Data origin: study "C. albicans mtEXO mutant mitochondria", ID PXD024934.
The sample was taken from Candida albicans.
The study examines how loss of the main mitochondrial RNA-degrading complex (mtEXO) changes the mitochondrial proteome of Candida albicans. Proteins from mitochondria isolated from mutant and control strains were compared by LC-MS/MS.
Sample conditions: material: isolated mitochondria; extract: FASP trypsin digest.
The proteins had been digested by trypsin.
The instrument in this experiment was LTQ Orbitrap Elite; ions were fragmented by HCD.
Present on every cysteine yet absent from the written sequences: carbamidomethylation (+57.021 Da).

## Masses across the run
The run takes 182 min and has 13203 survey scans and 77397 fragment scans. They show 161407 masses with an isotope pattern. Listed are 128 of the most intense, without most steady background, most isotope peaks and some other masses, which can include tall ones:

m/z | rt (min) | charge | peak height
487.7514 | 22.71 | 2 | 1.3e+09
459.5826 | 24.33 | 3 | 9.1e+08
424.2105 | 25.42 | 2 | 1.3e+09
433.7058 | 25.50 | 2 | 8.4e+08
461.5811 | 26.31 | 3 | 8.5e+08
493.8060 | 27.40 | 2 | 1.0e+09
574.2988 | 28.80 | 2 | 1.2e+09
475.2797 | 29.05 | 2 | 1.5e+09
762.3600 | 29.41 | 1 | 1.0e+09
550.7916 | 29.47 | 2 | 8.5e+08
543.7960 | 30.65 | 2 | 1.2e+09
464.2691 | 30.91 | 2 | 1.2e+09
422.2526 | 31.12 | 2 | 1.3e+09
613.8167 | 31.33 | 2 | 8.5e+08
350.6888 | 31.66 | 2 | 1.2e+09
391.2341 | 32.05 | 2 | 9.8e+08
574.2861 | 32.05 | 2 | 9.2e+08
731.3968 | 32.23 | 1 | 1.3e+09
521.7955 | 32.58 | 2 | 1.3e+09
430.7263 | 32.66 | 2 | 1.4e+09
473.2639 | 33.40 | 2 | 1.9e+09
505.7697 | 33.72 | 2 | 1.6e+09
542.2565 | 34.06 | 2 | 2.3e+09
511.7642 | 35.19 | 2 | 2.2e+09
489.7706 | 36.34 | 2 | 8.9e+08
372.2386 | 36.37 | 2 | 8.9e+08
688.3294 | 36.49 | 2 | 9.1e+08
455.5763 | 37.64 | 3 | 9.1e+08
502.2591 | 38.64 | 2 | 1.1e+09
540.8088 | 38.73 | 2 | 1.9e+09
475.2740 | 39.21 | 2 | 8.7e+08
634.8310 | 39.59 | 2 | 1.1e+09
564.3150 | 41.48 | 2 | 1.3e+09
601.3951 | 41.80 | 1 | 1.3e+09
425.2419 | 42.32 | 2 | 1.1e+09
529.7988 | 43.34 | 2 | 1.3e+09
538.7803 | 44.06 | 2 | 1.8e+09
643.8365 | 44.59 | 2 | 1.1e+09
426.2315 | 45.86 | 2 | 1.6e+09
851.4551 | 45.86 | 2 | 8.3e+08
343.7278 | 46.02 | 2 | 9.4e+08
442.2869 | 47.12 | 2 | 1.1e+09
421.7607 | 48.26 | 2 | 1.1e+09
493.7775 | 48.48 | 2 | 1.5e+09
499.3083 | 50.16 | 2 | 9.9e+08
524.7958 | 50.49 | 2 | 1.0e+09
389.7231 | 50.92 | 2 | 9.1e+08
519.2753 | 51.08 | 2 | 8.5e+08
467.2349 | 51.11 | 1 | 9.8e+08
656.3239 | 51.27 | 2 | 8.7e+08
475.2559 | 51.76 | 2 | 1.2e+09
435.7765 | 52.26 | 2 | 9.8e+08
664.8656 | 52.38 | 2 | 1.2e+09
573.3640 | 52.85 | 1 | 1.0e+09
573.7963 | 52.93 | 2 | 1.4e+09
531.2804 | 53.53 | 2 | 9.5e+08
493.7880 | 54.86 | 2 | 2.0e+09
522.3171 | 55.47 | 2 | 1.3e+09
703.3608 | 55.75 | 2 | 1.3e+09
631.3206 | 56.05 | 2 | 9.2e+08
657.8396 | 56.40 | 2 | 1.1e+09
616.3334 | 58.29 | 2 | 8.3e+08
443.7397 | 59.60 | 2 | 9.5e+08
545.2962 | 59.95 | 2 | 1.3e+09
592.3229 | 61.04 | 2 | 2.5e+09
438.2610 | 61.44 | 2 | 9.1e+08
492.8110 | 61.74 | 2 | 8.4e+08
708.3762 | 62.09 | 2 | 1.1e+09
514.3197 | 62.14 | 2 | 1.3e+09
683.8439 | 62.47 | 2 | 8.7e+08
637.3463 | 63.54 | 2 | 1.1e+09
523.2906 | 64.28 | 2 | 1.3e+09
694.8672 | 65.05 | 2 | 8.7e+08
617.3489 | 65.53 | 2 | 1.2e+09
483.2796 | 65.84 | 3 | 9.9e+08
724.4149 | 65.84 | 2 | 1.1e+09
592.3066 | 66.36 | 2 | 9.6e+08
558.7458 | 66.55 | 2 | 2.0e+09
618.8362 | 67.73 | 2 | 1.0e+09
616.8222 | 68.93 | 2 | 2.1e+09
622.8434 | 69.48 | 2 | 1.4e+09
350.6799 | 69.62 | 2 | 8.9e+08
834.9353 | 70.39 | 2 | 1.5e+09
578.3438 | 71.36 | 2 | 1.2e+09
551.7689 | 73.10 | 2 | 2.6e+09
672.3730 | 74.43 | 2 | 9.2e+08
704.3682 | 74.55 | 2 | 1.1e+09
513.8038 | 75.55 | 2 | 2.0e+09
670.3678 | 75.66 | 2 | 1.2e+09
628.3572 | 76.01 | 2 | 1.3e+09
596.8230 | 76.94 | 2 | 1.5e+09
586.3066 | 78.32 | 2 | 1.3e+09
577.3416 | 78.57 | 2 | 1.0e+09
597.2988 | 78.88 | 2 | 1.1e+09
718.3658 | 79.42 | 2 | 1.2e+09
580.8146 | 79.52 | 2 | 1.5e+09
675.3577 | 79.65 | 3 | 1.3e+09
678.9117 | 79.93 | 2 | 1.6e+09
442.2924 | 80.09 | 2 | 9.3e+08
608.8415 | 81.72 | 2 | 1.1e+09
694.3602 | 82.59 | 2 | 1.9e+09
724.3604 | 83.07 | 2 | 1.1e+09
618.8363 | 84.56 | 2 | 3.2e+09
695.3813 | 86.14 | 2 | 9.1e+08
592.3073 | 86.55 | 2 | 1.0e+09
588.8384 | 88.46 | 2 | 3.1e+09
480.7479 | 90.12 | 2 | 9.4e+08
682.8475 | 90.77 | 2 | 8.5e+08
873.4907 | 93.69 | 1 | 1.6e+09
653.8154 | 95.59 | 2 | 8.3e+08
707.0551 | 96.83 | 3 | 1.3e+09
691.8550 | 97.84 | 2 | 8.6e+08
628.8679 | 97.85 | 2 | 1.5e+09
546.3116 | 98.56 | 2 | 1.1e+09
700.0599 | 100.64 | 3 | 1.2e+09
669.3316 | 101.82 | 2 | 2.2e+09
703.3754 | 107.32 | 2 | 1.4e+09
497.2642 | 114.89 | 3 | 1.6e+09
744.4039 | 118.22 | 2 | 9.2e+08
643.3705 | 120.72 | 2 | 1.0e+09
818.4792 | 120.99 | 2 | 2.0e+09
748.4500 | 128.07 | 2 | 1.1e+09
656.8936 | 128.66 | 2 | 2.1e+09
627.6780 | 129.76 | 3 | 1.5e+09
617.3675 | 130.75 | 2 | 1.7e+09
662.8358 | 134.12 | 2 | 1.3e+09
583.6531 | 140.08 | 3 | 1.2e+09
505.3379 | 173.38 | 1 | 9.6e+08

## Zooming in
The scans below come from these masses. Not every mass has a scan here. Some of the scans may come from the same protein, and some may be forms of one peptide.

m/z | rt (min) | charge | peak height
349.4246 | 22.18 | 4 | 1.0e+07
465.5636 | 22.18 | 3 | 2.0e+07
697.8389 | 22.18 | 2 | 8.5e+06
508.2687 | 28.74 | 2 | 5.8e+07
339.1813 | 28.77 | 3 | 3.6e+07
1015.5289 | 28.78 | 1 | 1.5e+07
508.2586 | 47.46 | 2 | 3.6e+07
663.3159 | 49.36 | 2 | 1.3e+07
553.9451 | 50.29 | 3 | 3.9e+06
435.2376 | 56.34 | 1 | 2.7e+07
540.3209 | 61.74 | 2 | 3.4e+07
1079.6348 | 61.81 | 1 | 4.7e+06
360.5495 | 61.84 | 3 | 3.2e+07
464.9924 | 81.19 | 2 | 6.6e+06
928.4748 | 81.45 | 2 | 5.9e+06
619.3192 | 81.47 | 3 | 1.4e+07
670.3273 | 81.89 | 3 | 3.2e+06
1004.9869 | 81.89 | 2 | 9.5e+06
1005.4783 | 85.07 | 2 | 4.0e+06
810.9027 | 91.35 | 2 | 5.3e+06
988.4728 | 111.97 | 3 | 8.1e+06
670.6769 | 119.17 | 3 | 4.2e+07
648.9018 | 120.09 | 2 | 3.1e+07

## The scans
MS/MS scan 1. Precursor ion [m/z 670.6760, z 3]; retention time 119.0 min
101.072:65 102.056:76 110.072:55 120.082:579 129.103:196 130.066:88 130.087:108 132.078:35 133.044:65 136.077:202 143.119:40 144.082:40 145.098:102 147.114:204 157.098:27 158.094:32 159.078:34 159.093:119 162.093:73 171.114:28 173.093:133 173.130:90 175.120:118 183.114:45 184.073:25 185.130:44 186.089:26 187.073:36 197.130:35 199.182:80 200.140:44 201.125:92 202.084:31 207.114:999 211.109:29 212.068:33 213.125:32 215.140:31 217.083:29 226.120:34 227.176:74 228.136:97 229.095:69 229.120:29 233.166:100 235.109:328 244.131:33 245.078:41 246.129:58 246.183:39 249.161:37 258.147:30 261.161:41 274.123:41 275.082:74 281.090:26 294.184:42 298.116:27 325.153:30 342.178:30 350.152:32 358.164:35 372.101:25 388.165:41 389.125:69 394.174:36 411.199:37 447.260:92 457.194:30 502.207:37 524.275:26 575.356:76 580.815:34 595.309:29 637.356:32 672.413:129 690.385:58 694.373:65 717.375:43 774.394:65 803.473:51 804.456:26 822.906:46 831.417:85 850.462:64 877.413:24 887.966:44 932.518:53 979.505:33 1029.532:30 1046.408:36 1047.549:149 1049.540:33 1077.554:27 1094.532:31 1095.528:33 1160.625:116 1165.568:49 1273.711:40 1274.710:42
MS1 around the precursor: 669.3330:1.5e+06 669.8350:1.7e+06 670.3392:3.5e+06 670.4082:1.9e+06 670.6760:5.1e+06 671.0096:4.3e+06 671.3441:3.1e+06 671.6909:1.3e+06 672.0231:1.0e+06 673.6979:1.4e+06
Ranked matches: {"SFLNNCLLDELDKSNVK picked at isotope +1": "firm, 99%"}
Fragment assignments:
E immonium 102.056
F immonium 120.082
y1-H2O 129.103
y1-NH3 130.087
C(cam) immonium 133.044
y1 147.114
SN-H2O internal 184.073
LL-CO internal 199.182
LN-CO internal 200.140
LD-CO internal 201.125
SN internal 202.084
a2 207.114
DE-CO internal 217.083
LL internal 227.176
LN internal 228.136
NN internal 229.095
LD internal 229.120
FL-CO internal 233.166
b2 235.109
DK internal 244.131
DE internal 245.078
CL-CO internal 246.129
y2 246.183
FL internal 261.161
CL internal 274.123
NC internal 275.082
LNN internal 342.178
LDE internal 358.164
NCL internal 388.165
NNC internal 389.125
y4 447.260
y9++ 524.275
y5 575.356
y10++ 580.815
y11++ 637.356
y6 690.385
y12++ 717.375
y13++ 774.394
y7 803.473
y14-NH3++ 822.906
y14++ 831.417
y15++ 887.966
y8 932.518
y9-H2O 1029.532
y9 1047.549
y10 1160.625
y11 1273.711
y11 M+1 1274.710

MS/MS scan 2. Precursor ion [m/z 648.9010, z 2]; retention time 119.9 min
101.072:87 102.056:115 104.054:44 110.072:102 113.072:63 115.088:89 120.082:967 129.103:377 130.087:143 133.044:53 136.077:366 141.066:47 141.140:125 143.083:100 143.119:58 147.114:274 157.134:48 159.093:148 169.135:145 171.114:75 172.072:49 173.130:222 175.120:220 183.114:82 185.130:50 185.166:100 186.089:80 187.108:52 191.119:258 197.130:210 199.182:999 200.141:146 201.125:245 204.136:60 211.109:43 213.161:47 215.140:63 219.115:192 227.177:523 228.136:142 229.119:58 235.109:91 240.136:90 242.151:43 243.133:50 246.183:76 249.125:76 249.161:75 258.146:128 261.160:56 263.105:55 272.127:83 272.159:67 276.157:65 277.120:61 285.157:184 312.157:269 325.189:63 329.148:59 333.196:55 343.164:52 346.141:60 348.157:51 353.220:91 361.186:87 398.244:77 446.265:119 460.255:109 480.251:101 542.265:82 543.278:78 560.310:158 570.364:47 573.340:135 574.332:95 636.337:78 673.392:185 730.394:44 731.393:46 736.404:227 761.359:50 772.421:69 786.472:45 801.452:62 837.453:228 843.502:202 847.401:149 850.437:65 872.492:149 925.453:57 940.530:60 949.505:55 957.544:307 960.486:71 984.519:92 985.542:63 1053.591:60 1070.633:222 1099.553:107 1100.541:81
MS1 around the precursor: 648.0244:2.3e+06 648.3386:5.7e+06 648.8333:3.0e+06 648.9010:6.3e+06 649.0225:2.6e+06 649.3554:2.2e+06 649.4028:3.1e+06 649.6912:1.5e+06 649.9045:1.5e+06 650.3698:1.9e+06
Ranked matches: {"IIINGLLNGLEK": "firm, 99%"}
Fragment assignments:
E immonium 102.056
y1-H2O 129.103
y1-NH3 130.087
y1 147.114
a2 199.182
b2 227.177
y2-H2O 258.146
y2 276.157
ING internal 285.157
IING internal 398.244
y4 446.265
y5-NH3 543.278
y5 560.310
y6 673.392
y7 786.472
y8 843.502
y9 957.544
y10-NH3 1053.591
y10 1070.633

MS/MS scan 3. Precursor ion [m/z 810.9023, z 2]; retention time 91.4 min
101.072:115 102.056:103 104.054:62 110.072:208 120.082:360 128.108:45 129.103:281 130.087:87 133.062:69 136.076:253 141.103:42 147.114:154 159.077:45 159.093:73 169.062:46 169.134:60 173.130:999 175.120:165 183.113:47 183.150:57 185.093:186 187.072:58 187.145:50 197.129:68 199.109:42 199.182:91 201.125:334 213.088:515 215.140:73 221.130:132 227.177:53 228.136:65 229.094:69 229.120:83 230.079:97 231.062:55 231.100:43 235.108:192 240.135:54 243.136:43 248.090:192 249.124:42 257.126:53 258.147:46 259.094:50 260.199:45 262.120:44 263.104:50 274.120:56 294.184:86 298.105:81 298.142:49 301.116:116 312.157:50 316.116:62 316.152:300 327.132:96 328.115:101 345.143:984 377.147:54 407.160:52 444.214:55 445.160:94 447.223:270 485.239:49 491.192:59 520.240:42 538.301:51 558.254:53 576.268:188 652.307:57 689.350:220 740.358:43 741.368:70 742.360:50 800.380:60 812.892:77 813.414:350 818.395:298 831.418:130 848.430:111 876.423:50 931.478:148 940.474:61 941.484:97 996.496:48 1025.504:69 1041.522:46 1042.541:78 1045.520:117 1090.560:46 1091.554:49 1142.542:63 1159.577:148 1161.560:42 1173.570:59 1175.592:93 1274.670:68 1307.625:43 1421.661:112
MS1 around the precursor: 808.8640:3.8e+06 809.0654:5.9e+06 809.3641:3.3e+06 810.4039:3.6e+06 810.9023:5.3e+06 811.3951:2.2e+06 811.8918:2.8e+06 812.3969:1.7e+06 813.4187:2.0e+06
Ranked matches: {"VKDNYQQWLVPDN picked at isotope +2": "fair, 75%", "none of these": "speculative, 25%"}
Fragment assignments:
Q immonium 101.072
y1 133.062
Y immonium 136.076
W immonium 159.093
y2-H2O 230.079
y2-NH3 231.062
y2 248.090
y3-H2O 327.132
y3-NH3 328.115
y3 345.143
y4 444.214
a7 848.430
b7 876.423
b9 1175.592
b10 1274.670

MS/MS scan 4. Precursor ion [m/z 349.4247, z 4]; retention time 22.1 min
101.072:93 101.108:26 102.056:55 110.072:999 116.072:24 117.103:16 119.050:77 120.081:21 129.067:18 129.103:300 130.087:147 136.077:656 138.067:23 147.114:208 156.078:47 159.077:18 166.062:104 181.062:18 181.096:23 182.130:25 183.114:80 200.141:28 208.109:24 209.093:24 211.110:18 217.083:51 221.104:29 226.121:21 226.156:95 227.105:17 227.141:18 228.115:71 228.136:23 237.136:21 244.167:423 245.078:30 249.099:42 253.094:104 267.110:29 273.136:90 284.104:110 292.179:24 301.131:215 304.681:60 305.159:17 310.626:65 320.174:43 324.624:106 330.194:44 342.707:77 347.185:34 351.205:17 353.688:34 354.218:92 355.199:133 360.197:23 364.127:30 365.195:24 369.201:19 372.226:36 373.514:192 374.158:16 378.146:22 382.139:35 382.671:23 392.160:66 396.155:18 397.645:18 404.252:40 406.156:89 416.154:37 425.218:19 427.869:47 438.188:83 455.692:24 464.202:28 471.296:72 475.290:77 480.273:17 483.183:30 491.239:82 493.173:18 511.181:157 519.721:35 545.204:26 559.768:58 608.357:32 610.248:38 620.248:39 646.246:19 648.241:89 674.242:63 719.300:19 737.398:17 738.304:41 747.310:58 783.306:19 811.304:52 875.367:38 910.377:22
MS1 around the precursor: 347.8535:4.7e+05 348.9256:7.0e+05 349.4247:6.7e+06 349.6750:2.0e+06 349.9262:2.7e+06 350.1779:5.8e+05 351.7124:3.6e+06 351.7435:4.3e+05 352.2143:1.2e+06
Ranked matches: {"IYHDEEHVQPK": "firm, 99%"}
Fragment assignments:
Q immonium 101.072
K immonium 101.108
E immonium 102.056
H immonium 110.072
y1-H2O 129.103
y1-NH3 130.087
Y immonium 136.077
y1 147.114
VQ-CO internal 200.141
DE-CO internal 217.083
QP internal 226.121
y2-H2O 226.156
y2-NH3 227.141
VQ internal 228.136
HV internal 237.136
y2 244.167
DE internal 245.078
EH-H2O internal 249.099
HD internal 253.094
EH internal 267.110
YH-CO internal 273.136
YH internal 301.131
y5++ 304.681
y3-H2O 354.218
y3-NH3 355.199
y6-H2O++ 360.197
HDE-H2O internal 364.127
HVQ internal 365.195
y6++ 369.201
y3 372.226
y9+++ 373.514
EEH-H2O internal 378.146
HDE internal 382.139
EEH internal 396.155
y10+++ 427.869
y4 471.296
y8++ 491.239
HDEE internal 511.181
YHDE internal 545.204
y9++ 559.768
y5 608.357
y6 737.398

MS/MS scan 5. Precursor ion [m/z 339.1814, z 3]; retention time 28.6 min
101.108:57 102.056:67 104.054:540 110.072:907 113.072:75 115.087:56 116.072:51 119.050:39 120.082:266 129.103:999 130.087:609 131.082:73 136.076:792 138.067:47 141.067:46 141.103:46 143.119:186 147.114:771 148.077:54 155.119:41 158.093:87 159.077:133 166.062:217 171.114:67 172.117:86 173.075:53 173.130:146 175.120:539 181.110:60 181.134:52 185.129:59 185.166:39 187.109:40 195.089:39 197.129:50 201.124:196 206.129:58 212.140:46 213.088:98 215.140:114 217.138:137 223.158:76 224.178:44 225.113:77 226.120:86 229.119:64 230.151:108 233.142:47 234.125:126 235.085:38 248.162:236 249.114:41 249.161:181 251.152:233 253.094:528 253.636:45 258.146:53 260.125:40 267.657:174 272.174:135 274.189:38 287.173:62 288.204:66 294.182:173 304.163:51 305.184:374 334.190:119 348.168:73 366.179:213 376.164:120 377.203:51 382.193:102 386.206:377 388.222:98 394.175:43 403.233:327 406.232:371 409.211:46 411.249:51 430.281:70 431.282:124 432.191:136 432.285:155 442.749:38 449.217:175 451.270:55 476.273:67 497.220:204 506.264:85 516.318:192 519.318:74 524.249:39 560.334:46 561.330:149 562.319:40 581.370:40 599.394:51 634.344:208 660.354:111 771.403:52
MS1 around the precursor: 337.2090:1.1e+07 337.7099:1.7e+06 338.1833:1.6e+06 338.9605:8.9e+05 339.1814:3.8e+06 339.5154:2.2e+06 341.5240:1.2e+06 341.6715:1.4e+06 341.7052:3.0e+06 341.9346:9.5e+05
Ranked matches: {"MIHDITGTK": "firm, 99%"}
Fragment assignments:
K immonium 101.108
M immonium 104.054
H immonium 110.072
y2-NH3++ 116.072
y1-H2O 129.103
y1-NH3 130.087
y1 147.114
a2 217.138
y2-H2O 230.151
y2 248.162
b4++ 249.114
TGT internal 260.125
y3-H2O 287.173
y3 305.184
IHD internal 366.179
y7-H2O++ 377.203
b3 382.193
y7++ 386.206
y4-H2O 388.222
y4 406.232
y8++ 442.749
b4 497.220
y5 519.318
y6 634.344
y7 771.403

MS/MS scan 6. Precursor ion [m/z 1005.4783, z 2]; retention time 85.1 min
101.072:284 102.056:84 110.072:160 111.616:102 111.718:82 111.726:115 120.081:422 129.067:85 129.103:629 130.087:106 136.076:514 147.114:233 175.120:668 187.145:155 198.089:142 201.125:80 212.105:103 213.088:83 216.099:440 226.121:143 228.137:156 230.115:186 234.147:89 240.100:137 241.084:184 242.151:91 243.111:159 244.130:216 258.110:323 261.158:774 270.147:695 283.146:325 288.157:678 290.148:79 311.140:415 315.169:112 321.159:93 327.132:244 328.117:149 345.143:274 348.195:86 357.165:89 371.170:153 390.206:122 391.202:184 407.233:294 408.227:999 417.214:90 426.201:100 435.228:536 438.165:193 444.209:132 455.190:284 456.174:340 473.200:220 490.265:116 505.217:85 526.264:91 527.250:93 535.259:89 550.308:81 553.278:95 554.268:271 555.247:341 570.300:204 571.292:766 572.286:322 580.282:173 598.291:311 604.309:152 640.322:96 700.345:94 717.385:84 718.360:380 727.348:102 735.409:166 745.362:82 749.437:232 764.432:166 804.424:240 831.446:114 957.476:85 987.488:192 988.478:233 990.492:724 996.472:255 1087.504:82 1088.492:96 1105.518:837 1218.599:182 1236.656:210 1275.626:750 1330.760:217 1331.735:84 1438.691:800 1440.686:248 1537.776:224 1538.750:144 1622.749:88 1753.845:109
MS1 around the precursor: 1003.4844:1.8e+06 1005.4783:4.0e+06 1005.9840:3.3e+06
Ranked matches: {"QESQVYGLN(deam)GESINSIDR": "firm, 99%"}
Fragment assignments:
a1 101.072
E immonium 102.056
Y immonium 136.076
y1 175.120
a2 230.115
b2-H2O 240.100
b2-NH3 241.084
b2 258.110
y2 290.148
SQV internal 315.169
b3-H2O 327.132
b3-NH3 328.117
b3 345.143
QVY internal 391.202
ESQV internal 444.209
b4-H2O 455.190
b4-NH3 456.174
b4 473.200
y4 490.265
b5-NH3 555.247
y5 604.309
y7 804.424
y9 990.492
prec-H2O++ 996.472
y10-H2O 1087.504
y10-NH3 1088.492
y10 1105.518
y11 1218.599
y12 1275.626
y13 1438.691

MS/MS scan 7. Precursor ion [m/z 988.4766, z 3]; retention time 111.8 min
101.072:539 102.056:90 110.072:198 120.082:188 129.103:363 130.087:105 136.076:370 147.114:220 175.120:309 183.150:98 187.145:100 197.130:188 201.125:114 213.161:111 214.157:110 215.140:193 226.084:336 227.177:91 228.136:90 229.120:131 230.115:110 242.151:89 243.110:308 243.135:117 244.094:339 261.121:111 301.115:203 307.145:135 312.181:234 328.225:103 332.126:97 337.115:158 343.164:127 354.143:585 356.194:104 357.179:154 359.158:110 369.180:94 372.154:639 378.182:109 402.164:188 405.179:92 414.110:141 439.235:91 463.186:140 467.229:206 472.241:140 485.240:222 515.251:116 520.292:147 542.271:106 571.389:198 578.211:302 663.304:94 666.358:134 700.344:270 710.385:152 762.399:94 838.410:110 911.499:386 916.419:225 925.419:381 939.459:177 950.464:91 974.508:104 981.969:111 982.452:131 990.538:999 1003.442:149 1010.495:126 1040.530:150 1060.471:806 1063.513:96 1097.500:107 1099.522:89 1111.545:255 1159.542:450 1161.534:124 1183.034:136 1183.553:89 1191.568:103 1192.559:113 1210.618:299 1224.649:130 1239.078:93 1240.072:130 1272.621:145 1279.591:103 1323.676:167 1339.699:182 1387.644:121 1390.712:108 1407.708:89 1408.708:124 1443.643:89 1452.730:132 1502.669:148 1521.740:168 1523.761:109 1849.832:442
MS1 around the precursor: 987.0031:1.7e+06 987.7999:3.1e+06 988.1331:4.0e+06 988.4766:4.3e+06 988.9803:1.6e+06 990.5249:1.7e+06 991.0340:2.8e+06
Ranked matches: {"ENQILTANDLPSYDDIVGSSEGTTEHR picked at isotope +2": "fair, 75%", "ENQILTAN(deam)DLPSYDDIVGSSEGTTEHR picked at isotope +1": "speculative, 15%"}
The extra dalton could be deamidation or an isotope peak.
Fragment assignments (first sequence):
Q immonium 101.072
a1 102.056
H immonium 110.072
Y immonium 136.076
y1 175.120
b2-H2O 226.084
b2 244.094
AND internal 301.115
y2 312.181
ILT internal 328.225
NDL internal 343.164
b3-H2O 354.143
NQI internal 356.194
b3 372.154
TAND internal 402.164
PSYD internal 463.186
b4-H2O 467.229
b4 485.240
y4 542.271
PSYDD internal 578.211
y6 700.344
y8 916.419
y17++ 925.419
y18++ 981.969
b9-NH3 982.452
y9 1003.442
y10 1060.471
y11 1159.542
y23++ 1239.078
y12 1272.621
y13 1387.644
y14 1502.669
y17 1849.832

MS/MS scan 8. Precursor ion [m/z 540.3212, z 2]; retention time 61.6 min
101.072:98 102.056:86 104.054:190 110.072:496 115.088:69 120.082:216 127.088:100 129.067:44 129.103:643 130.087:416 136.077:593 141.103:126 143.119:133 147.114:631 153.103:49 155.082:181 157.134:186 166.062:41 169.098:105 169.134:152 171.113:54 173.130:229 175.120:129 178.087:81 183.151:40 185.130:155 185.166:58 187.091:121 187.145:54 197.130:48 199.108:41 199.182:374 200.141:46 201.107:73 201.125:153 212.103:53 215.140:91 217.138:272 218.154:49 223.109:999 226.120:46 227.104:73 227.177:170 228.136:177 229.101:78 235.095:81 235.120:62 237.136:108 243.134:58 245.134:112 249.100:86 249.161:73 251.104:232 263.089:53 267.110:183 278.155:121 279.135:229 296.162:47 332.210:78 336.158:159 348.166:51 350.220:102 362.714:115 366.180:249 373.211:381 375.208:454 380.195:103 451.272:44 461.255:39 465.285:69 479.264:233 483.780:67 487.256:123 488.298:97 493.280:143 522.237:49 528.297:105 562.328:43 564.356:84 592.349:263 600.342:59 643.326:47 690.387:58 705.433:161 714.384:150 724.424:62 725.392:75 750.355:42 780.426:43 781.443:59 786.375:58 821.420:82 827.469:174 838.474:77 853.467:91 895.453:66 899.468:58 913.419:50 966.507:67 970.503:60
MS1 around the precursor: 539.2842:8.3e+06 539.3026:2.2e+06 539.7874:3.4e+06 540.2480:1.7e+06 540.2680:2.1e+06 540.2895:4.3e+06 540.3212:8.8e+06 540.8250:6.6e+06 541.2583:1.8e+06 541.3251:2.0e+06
Ranked matches: {"ILEHVIPMK": "firm, 99%"}
Fragment assignments:
E immonium 102.056
M immonium 104.054
H immonium 110.072
y1-H2O 129.103
y1-NH3 130.087
y1 147.114
a2 199.182
b2 227.177
y2 278.155
EHV-H2O internal 348.166
HVI internal 350.220
y6++ 362.714
EHV internal 366.180
y3 375.208
LEH internal 380.195
a4 465.285
LEHV internal 479.264
y8++ 483.780
y4 488.298
b4 493.280
a5 564.356
b5 592.349
b6 705.433
y6 724.424
y7 853.467
Apparently also in the isolation window: SYLNLNPEK, 2+, precursor 539.28. Ions: b2 251.104, y3 373.211, y4 487.256, y5 600.342, y6 714.384, y7 827.469

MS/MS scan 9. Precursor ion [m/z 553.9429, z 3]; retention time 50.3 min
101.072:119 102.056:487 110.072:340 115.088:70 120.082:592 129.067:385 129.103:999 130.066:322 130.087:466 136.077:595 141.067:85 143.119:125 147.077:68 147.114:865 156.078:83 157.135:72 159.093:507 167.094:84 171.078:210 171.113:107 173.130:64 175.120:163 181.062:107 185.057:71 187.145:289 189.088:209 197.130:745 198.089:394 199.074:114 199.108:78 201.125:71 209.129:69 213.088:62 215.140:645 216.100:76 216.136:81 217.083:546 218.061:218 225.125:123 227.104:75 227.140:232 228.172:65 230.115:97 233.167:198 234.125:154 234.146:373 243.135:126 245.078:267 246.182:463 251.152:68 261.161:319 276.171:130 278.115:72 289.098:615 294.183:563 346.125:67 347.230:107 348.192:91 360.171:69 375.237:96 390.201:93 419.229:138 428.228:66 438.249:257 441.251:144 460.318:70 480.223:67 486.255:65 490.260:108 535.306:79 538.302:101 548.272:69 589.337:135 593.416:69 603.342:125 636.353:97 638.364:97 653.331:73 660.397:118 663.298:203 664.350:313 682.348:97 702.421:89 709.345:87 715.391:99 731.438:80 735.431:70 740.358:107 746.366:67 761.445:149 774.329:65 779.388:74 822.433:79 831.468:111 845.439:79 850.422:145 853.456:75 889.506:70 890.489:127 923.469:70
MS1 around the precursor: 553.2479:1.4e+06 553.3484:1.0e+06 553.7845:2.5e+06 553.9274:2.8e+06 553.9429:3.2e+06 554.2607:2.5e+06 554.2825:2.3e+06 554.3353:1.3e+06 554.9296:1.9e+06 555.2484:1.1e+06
Ranked matches: {"EIDENNDVKLEDVK": "good, 90%"}
Fragment assignments:
a1 102.056
y1-H2O 129.103
y1-NH3 130.087
y1 147.114
a2 215.140
b2-H2O 225.125
y2-H2O 228.172
b2 243.135
y2 246.182
y4 490.260
prec-NH3+++ 548.272
y5 603.342
y12++ 709.345
y6 731.438
Apparently also in the isolation window: TDETAEILSK, 2+, precursor 553.78. Ions: b2 217.083, y2 234.146, b3 346.125, y3 347.230, y4 460.318, y6 660.397, y7 761.445, y8 890.489

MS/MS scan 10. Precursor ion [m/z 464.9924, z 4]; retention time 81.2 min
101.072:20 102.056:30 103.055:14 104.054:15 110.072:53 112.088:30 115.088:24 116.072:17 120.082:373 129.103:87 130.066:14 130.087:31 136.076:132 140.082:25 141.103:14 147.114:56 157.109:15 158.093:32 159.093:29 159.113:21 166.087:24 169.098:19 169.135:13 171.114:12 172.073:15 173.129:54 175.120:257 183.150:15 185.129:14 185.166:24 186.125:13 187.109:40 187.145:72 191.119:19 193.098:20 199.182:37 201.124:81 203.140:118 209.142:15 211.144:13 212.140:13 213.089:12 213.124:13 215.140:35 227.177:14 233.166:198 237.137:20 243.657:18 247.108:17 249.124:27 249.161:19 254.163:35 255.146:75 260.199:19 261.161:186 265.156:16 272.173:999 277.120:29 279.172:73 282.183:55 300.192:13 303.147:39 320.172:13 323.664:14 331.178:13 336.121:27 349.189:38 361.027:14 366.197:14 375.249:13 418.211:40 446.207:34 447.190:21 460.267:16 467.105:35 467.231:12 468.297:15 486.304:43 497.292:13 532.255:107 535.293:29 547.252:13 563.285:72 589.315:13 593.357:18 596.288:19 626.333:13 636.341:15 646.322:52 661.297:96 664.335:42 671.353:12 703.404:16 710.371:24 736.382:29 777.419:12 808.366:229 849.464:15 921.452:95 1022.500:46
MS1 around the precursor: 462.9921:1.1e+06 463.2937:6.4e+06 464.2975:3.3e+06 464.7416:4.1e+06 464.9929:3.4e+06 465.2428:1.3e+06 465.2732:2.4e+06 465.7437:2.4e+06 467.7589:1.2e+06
Ranked matches: {"KGYDVTLFEYRPDPR picked at isotope +1": "firm, 99%"}
Fragment assignments:
E immonium 102.056
R-NH3 immonium 112.088
F immonium 120.082
Y immonium 136.076
y1-H2O 157.109
y1-NH3 158.093
b2-NH3 169.098
VT-CO internal 173.129
y1 175.120
b2 186.125
TL-CO internal 187.145
VT internal 201.124
PD internal 213.089
TL internal 215.140
LF-CO internal 233.166
FE-CO internal 249.124
y2-H2O 254.163
y2-NH3 255.146
LF internal 261.161
y2 272.173
FE internal 277.120
YR internal 320.172
b6-H2O++ 323.664
b3-H2O 331.178
GYD internal 336.121
b3 349.189
b4-H2O 446.207
b4-NH3 447.190
y4-NH3 467.231
YRPD internal 532.255
a5 535.293
b5 563.285
FEYR internal 596.288
a6 636.341
b6-H2O 646.322
b6 664.335
b7 777.419

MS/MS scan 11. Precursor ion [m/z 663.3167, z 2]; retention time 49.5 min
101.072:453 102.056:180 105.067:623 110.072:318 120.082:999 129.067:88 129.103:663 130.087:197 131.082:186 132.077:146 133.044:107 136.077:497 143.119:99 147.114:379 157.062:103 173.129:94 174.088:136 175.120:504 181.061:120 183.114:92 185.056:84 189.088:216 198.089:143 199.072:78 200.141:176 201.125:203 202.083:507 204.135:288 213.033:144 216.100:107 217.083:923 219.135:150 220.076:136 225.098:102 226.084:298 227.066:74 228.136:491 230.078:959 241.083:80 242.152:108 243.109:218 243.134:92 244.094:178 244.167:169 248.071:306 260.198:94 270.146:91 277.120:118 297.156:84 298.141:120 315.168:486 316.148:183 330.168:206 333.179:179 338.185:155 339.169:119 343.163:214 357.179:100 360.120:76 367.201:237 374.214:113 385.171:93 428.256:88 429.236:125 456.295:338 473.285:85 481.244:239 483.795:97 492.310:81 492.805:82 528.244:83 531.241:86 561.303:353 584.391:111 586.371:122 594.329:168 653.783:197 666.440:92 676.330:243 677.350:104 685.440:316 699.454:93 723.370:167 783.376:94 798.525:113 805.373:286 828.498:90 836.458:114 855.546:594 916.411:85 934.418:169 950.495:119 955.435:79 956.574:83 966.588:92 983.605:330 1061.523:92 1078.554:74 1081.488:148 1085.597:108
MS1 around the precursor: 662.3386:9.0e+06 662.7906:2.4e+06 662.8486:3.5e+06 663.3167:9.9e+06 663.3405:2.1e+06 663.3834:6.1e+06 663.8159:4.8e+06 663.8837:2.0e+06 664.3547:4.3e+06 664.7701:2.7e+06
Ranked matches: {"SCQNLEINYGK": "good, 90%"}
Fragment assignments:
Q immonium 101.072
E immonium 102.056
y1-H2O 129.103
y1-NH3 130.087
C(cam) immonium 133.044
Y immonium 136.077
y1 147.114
y2 204.135
a2 220.076
b2 248.071
y3 367.201
y4 481.244
y5 594.329
y6 723.370
y7 836.458
y8 950.495
y9-NH3 1061.523
y9 1078.554

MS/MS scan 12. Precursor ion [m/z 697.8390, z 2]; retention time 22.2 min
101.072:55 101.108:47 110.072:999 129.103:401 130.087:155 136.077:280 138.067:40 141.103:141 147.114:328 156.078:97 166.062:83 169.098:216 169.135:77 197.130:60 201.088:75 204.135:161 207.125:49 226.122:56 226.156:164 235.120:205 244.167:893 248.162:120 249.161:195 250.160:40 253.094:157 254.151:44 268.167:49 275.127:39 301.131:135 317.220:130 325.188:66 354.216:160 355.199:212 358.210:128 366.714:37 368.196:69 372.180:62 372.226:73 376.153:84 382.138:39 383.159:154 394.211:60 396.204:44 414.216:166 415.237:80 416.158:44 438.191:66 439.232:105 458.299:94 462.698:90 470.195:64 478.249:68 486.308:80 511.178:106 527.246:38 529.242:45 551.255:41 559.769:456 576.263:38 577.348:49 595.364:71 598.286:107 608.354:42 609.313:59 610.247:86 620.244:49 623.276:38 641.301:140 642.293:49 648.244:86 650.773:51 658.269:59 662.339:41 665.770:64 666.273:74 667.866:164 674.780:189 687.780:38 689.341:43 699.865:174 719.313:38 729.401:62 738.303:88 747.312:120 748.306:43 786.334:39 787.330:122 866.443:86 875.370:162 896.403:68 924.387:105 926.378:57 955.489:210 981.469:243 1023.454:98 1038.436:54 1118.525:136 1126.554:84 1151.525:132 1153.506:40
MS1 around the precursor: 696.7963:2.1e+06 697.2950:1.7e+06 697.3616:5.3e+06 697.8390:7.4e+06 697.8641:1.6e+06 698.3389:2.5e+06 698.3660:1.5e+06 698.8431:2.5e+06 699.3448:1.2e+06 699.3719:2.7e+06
Same neutral mass as scan 4, at another charge and at about the same time. Shared peaks include that scan's y1, y2, y3, y5 and y9++.
Ranked matches: {"IYHDEEHVQPK": "firm, 99%"}
Fragment assignments:
Q immonium 101.072
K immonium 101.108
H immonium 110.072
y1-H2O 129.103
y1-NH3 130.087
Y immonium 136.077
y1 147.114
QP internal 226.122
y2-H2O 226.156
y2 244.167
a2 249.161
HD internal 253.094
YH internal 301.131
y3-H2O 354.216
y3-NH3 355.199
y3 372.226
HDE internal 382.138
b3-H2O 396.204
b3 414.216
YHD internal 416.158
b7++ 462.698
HDEE internal 511.178
b4 529.242
y9-NH3++ 551.255
y9++ 559.769
b9++ 576.263
y5 608.354
y10++ 641.301
b6 787.330
y7 866.443
b7 924.387
y8 981.469
b8 1023.454
y9 1118.525
b9 1151.525
Apparently also in the isolation window: APVGNPEGADKPNK, 2+, precursor 697.36. Ions: b2 169.098, b3 268.167, b4 325.188, y3 358.210, b5 439.232, y4 486.308, y9 955.489, y11 1126.554

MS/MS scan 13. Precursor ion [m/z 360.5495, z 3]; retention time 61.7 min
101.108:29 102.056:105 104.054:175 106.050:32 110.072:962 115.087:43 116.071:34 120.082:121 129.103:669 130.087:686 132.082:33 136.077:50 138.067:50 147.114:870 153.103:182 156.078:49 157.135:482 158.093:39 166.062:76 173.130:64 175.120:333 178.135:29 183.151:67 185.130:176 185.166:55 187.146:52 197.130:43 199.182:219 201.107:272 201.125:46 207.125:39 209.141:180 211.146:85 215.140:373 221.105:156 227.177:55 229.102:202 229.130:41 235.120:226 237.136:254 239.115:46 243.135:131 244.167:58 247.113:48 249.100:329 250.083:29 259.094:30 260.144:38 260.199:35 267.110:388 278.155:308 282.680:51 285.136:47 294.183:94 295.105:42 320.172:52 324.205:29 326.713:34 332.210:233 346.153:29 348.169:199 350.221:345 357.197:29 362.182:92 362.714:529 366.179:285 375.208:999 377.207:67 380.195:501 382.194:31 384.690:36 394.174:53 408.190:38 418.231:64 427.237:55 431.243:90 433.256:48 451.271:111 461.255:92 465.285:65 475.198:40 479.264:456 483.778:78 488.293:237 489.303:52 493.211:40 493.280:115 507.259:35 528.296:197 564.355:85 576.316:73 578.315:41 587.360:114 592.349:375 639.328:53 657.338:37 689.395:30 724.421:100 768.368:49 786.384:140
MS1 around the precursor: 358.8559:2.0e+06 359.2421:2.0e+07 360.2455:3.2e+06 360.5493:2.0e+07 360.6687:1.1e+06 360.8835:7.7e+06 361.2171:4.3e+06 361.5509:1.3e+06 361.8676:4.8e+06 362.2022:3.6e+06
The same neutral mass as scan 8, in a different charge state and at about the same time. The peaks in common include scan 8's b5, y1, y2, y3, y4, y6, y6++ and y8++.
Ranked matches: {"ILEHVIPMK": "firm, 99%"}
Fragment assignments:
K immonium 101.108
E immonium 102.056
M immonium 104.054
H immonium 110.072
y1-H2O 129.103
y1-NH3 130.087
y1 147.114
a2 199.182
b2 227.177
y2-H2O 260.144
y2 278.155
y5++ 294.183
EHV-H2O internal 348.169
HVI internal 350.221
y3-H2O 357.197
LEH-H2O internal 362.182
y6++ 362.714
EHV internal 366.179
y3 375.208
LEH internal 380.195
y7-H2O++ 418.231
y7++ 427.237
a4 465.285
LEHV internal 479.264
y8++ 483.778
y4 488.293
b4 493.280
a5 564.355
y5 587.360
b5 592.349
y6 724.421

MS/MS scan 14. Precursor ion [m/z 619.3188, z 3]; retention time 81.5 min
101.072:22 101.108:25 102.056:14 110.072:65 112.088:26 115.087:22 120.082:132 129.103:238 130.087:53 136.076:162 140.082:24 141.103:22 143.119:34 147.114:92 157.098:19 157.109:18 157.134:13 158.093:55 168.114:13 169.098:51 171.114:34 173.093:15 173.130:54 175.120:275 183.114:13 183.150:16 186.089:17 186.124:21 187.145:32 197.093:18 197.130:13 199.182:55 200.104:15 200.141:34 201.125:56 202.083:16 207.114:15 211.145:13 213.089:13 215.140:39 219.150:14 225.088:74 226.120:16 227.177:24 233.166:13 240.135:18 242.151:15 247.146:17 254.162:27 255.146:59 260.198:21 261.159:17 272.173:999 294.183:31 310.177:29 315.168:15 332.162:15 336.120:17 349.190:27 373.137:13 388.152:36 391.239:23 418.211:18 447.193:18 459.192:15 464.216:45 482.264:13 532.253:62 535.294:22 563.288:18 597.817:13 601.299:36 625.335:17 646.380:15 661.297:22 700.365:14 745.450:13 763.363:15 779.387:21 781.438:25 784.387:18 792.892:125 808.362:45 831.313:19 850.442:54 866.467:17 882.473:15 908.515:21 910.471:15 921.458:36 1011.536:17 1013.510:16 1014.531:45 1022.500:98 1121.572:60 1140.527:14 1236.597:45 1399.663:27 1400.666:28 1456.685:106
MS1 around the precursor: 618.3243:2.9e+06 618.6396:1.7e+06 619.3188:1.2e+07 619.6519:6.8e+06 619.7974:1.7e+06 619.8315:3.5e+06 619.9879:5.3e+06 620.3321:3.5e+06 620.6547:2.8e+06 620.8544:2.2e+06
Ranked matches: {"KGYDVTLFEYRPDPR": "good, 90%"}
Fragment assignments:
a1 101.108
E immonium 102.056
R-NH3 immonium 112.088
F immonium 120.082
Y immonium 136.076
y1-H2O 157.109
y1-NH3 158.093
b2-H2O 168.114
b2-NH3 169.098
VT-CO internal 173.130
y1 175.120
VT-H2O internal 183.114
b2 186.124
TL-CO internal 187.145
TL-H2O internal 197.130
VT internal 201.125
PD internal 213.089
TL internal 215.140
LF-CO internal 233.166
y2-H2O 254.162
y2-NH3 255.146
LF internal 261.159
y2 272.173
b3-NH3 332.162
GYD internal 336.120
b3 349.190
b4-NH3 447.193
b4 464.216
YRPD internal 532.253
a5 535.294
b5 563.288
b13++ 792.892

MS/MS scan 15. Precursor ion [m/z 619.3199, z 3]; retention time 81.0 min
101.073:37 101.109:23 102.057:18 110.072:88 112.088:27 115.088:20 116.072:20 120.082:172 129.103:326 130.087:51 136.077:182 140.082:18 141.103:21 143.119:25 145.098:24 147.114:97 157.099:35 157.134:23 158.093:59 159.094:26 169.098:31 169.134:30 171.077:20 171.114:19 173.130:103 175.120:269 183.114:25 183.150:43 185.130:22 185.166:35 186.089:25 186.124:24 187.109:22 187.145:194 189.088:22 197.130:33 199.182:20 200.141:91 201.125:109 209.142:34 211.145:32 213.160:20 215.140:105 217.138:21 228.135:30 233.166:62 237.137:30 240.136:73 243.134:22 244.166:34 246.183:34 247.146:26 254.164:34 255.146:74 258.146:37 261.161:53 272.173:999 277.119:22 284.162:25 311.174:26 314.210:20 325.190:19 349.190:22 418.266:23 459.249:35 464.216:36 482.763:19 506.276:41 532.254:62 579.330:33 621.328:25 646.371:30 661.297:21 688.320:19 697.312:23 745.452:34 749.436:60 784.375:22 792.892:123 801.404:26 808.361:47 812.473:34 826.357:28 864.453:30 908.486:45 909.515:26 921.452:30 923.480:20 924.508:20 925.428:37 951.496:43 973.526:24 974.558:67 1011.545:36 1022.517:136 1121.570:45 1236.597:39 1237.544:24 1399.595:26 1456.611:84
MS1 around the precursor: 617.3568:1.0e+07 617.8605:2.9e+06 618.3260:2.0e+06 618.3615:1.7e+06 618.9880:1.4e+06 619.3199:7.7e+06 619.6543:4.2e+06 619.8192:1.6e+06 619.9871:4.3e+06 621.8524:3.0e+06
Same precursor as scan 14. The peaks in common include scan 14's b2, b3, b4, b13++, y1 and y2.
Ranked matches: {"KGYDVTLFEYRPDPR": "fair, 70%", "none of these": "speculative, 30%"}
Fragment assignments:
a1 101.109
E immonium 102.057
R-NH3 immonium 112.088
F immonium 120.082
Y immonium 136.077
y1-NH3 158.093
b2-NH3 169.098
y1 175.120
b2 186.124
y2-H2O 254.164
y2-NH3 255.146
y2 272.173
VTL internal 314.210
b3 349.190
b4 464.216
YRPD internal 532.254
b13-NH3++ 784.375
b13++ 792.892

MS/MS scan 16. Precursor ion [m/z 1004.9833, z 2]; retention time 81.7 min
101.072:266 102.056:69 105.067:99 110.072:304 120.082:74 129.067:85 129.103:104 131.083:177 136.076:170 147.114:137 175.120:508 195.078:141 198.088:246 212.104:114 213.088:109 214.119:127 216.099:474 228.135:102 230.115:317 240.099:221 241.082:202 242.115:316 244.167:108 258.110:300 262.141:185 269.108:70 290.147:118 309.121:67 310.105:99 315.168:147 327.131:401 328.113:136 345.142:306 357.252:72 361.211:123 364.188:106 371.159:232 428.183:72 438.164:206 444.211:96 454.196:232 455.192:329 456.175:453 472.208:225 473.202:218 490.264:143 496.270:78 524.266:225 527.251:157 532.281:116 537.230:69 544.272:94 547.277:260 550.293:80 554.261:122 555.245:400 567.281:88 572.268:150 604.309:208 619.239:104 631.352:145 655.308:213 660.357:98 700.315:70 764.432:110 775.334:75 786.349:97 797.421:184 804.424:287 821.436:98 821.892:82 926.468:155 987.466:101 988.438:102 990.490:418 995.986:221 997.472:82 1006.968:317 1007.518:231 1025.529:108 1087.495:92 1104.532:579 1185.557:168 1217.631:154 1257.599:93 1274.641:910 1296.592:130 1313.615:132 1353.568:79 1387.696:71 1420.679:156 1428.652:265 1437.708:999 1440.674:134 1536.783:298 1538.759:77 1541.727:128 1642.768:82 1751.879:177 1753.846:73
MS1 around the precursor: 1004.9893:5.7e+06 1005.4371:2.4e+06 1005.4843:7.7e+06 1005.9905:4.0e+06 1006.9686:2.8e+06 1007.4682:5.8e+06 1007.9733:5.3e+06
Compared with scan 6, the neutral mass is about 0.99 Da lighter. Recurring here: that scan's b3, b4, y1, y2, y4, y5, y7 and y9. Moved by the same mass: scan 6's y10 to 1104.532, y12 to 1274.641, y13 to 1437.708.
Ranked matches: {"QESQVYGLNGESINSIDR": "firm, 99%"}
Fragment assignments:
a1 101.072
E immonium 102.056
Y immonium 136.076
y1 175.120
SQ-H2O internal 198.088
SQ internal 216.099
QV internal 228.135
a2 230.115
b2-H2O 240.099
b2-NH3 241.082
b2 258.110
y2 290.147
SQV internal 315.168
b3-H2O 327.131
b3-NH3 328.113
b3 345.142
ESQV internal 444.211
b4-H2O 455.192
b4-NH3 456.175
b4 473.202
y4 490.264
a5 544.272
b5-H2O 554.261
b5-NH3 555.245
b5 572.268
y5 604.309
b7-NH3 775.334
y7 804.424
y9 990.490
prec-H2O++ 995.986
y10 1104.532
y12 1274.641
y13-NH3 1420.679
y13 1437.708
y14 1536.783
y16 1751.879

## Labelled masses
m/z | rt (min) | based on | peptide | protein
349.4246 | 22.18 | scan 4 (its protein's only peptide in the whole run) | IYHDEEHVQPK | Uncharacterized protein (Q5AD37) (rests on one peptide)
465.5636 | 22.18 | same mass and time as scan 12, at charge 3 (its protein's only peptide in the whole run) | IYHDEEHVQPK | Uncharacterized protein (Q5AD37) (rests on one peptide)
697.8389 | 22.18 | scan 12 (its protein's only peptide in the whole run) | IYHDEEHVQPK | Uncharacterized protein (Q5AD37) (rests on one peptide)
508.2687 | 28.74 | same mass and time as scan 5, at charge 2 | MIHDITGTK | BNA4
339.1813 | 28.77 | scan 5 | MIHDITGTK | BNA4
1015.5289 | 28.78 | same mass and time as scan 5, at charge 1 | MIHDITGTK | BNA4
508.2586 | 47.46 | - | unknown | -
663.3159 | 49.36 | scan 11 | SCQNLEINYGK | La domain family protein (A0A8H6C332)
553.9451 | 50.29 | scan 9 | EIDENNDVKLEDVK | La domain family protein (A0A8H6C332)
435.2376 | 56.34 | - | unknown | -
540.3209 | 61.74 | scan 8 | ILEHVIPMK | BNA4
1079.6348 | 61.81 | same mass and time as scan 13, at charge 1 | ILEHVIPMK | BNA4
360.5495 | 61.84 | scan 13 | ILEHVIPMK | BNA4
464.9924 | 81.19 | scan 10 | KGYDVTLFEYRPDPR picked at isotope +1 | BNA4
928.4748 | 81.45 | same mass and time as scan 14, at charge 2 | KGYDVTLFEYRPDPR | BNA4
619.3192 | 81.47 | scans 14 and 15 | KGYDVTLFEYRPDPR | BNA4
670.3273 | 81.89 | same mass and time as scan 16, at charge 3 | QESQVYGLNGESINSIDR | BNA4
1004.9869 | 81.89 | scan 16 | QESQVYGLNGESINSIDR | BNA4
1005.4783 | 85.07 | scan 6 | QESQVYGLN(deam)GESINSIDR | BNA4
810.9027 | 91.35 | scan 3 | VKDNYQQWLVPDN picked at isotope +2 (uncertain) | La domain family protein (A0A8H6C332), if the peptide is right
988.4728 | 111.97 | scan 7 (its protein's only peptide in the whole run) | ENQILTANDLPSYDDIVGSSEGTTEHR picked at isotope +2 (uncertain) | Uncharacterized protein (Q5AD37) (rests on one peptide)
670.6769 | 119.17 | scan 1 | SFLNNCLLDELDKSNVK picked at isotope +1 | BNA4
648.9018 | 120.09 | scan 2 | IIINGLLNGLEK | La domain family protein (A0A8H6C332)

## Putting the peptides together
- Scans 1, 5, 6, 8, 10, 13, 14 and 16: 5 peptides of Kynurenine 3-monooxygenase (BNA4, Q5A7M3). These scans cover residues 29-43, 78-86 and 89-132 of its 456 residues. Scan 15 may belong here too.
- Scans 2, 9 and 11: 3 peptides of La domain family protein (FOB64_002166, A0A8H6C332). These scans cover residues 500-511 and 542-566 of its 581 residues. Scan 3 may belong here too.
- Scans 4, 7 and 12: 2 peptides of Uncharacterized protein (CAALFM_C200940WA, Q5AD37). These scans cover residues 109-146 of its 157 residues.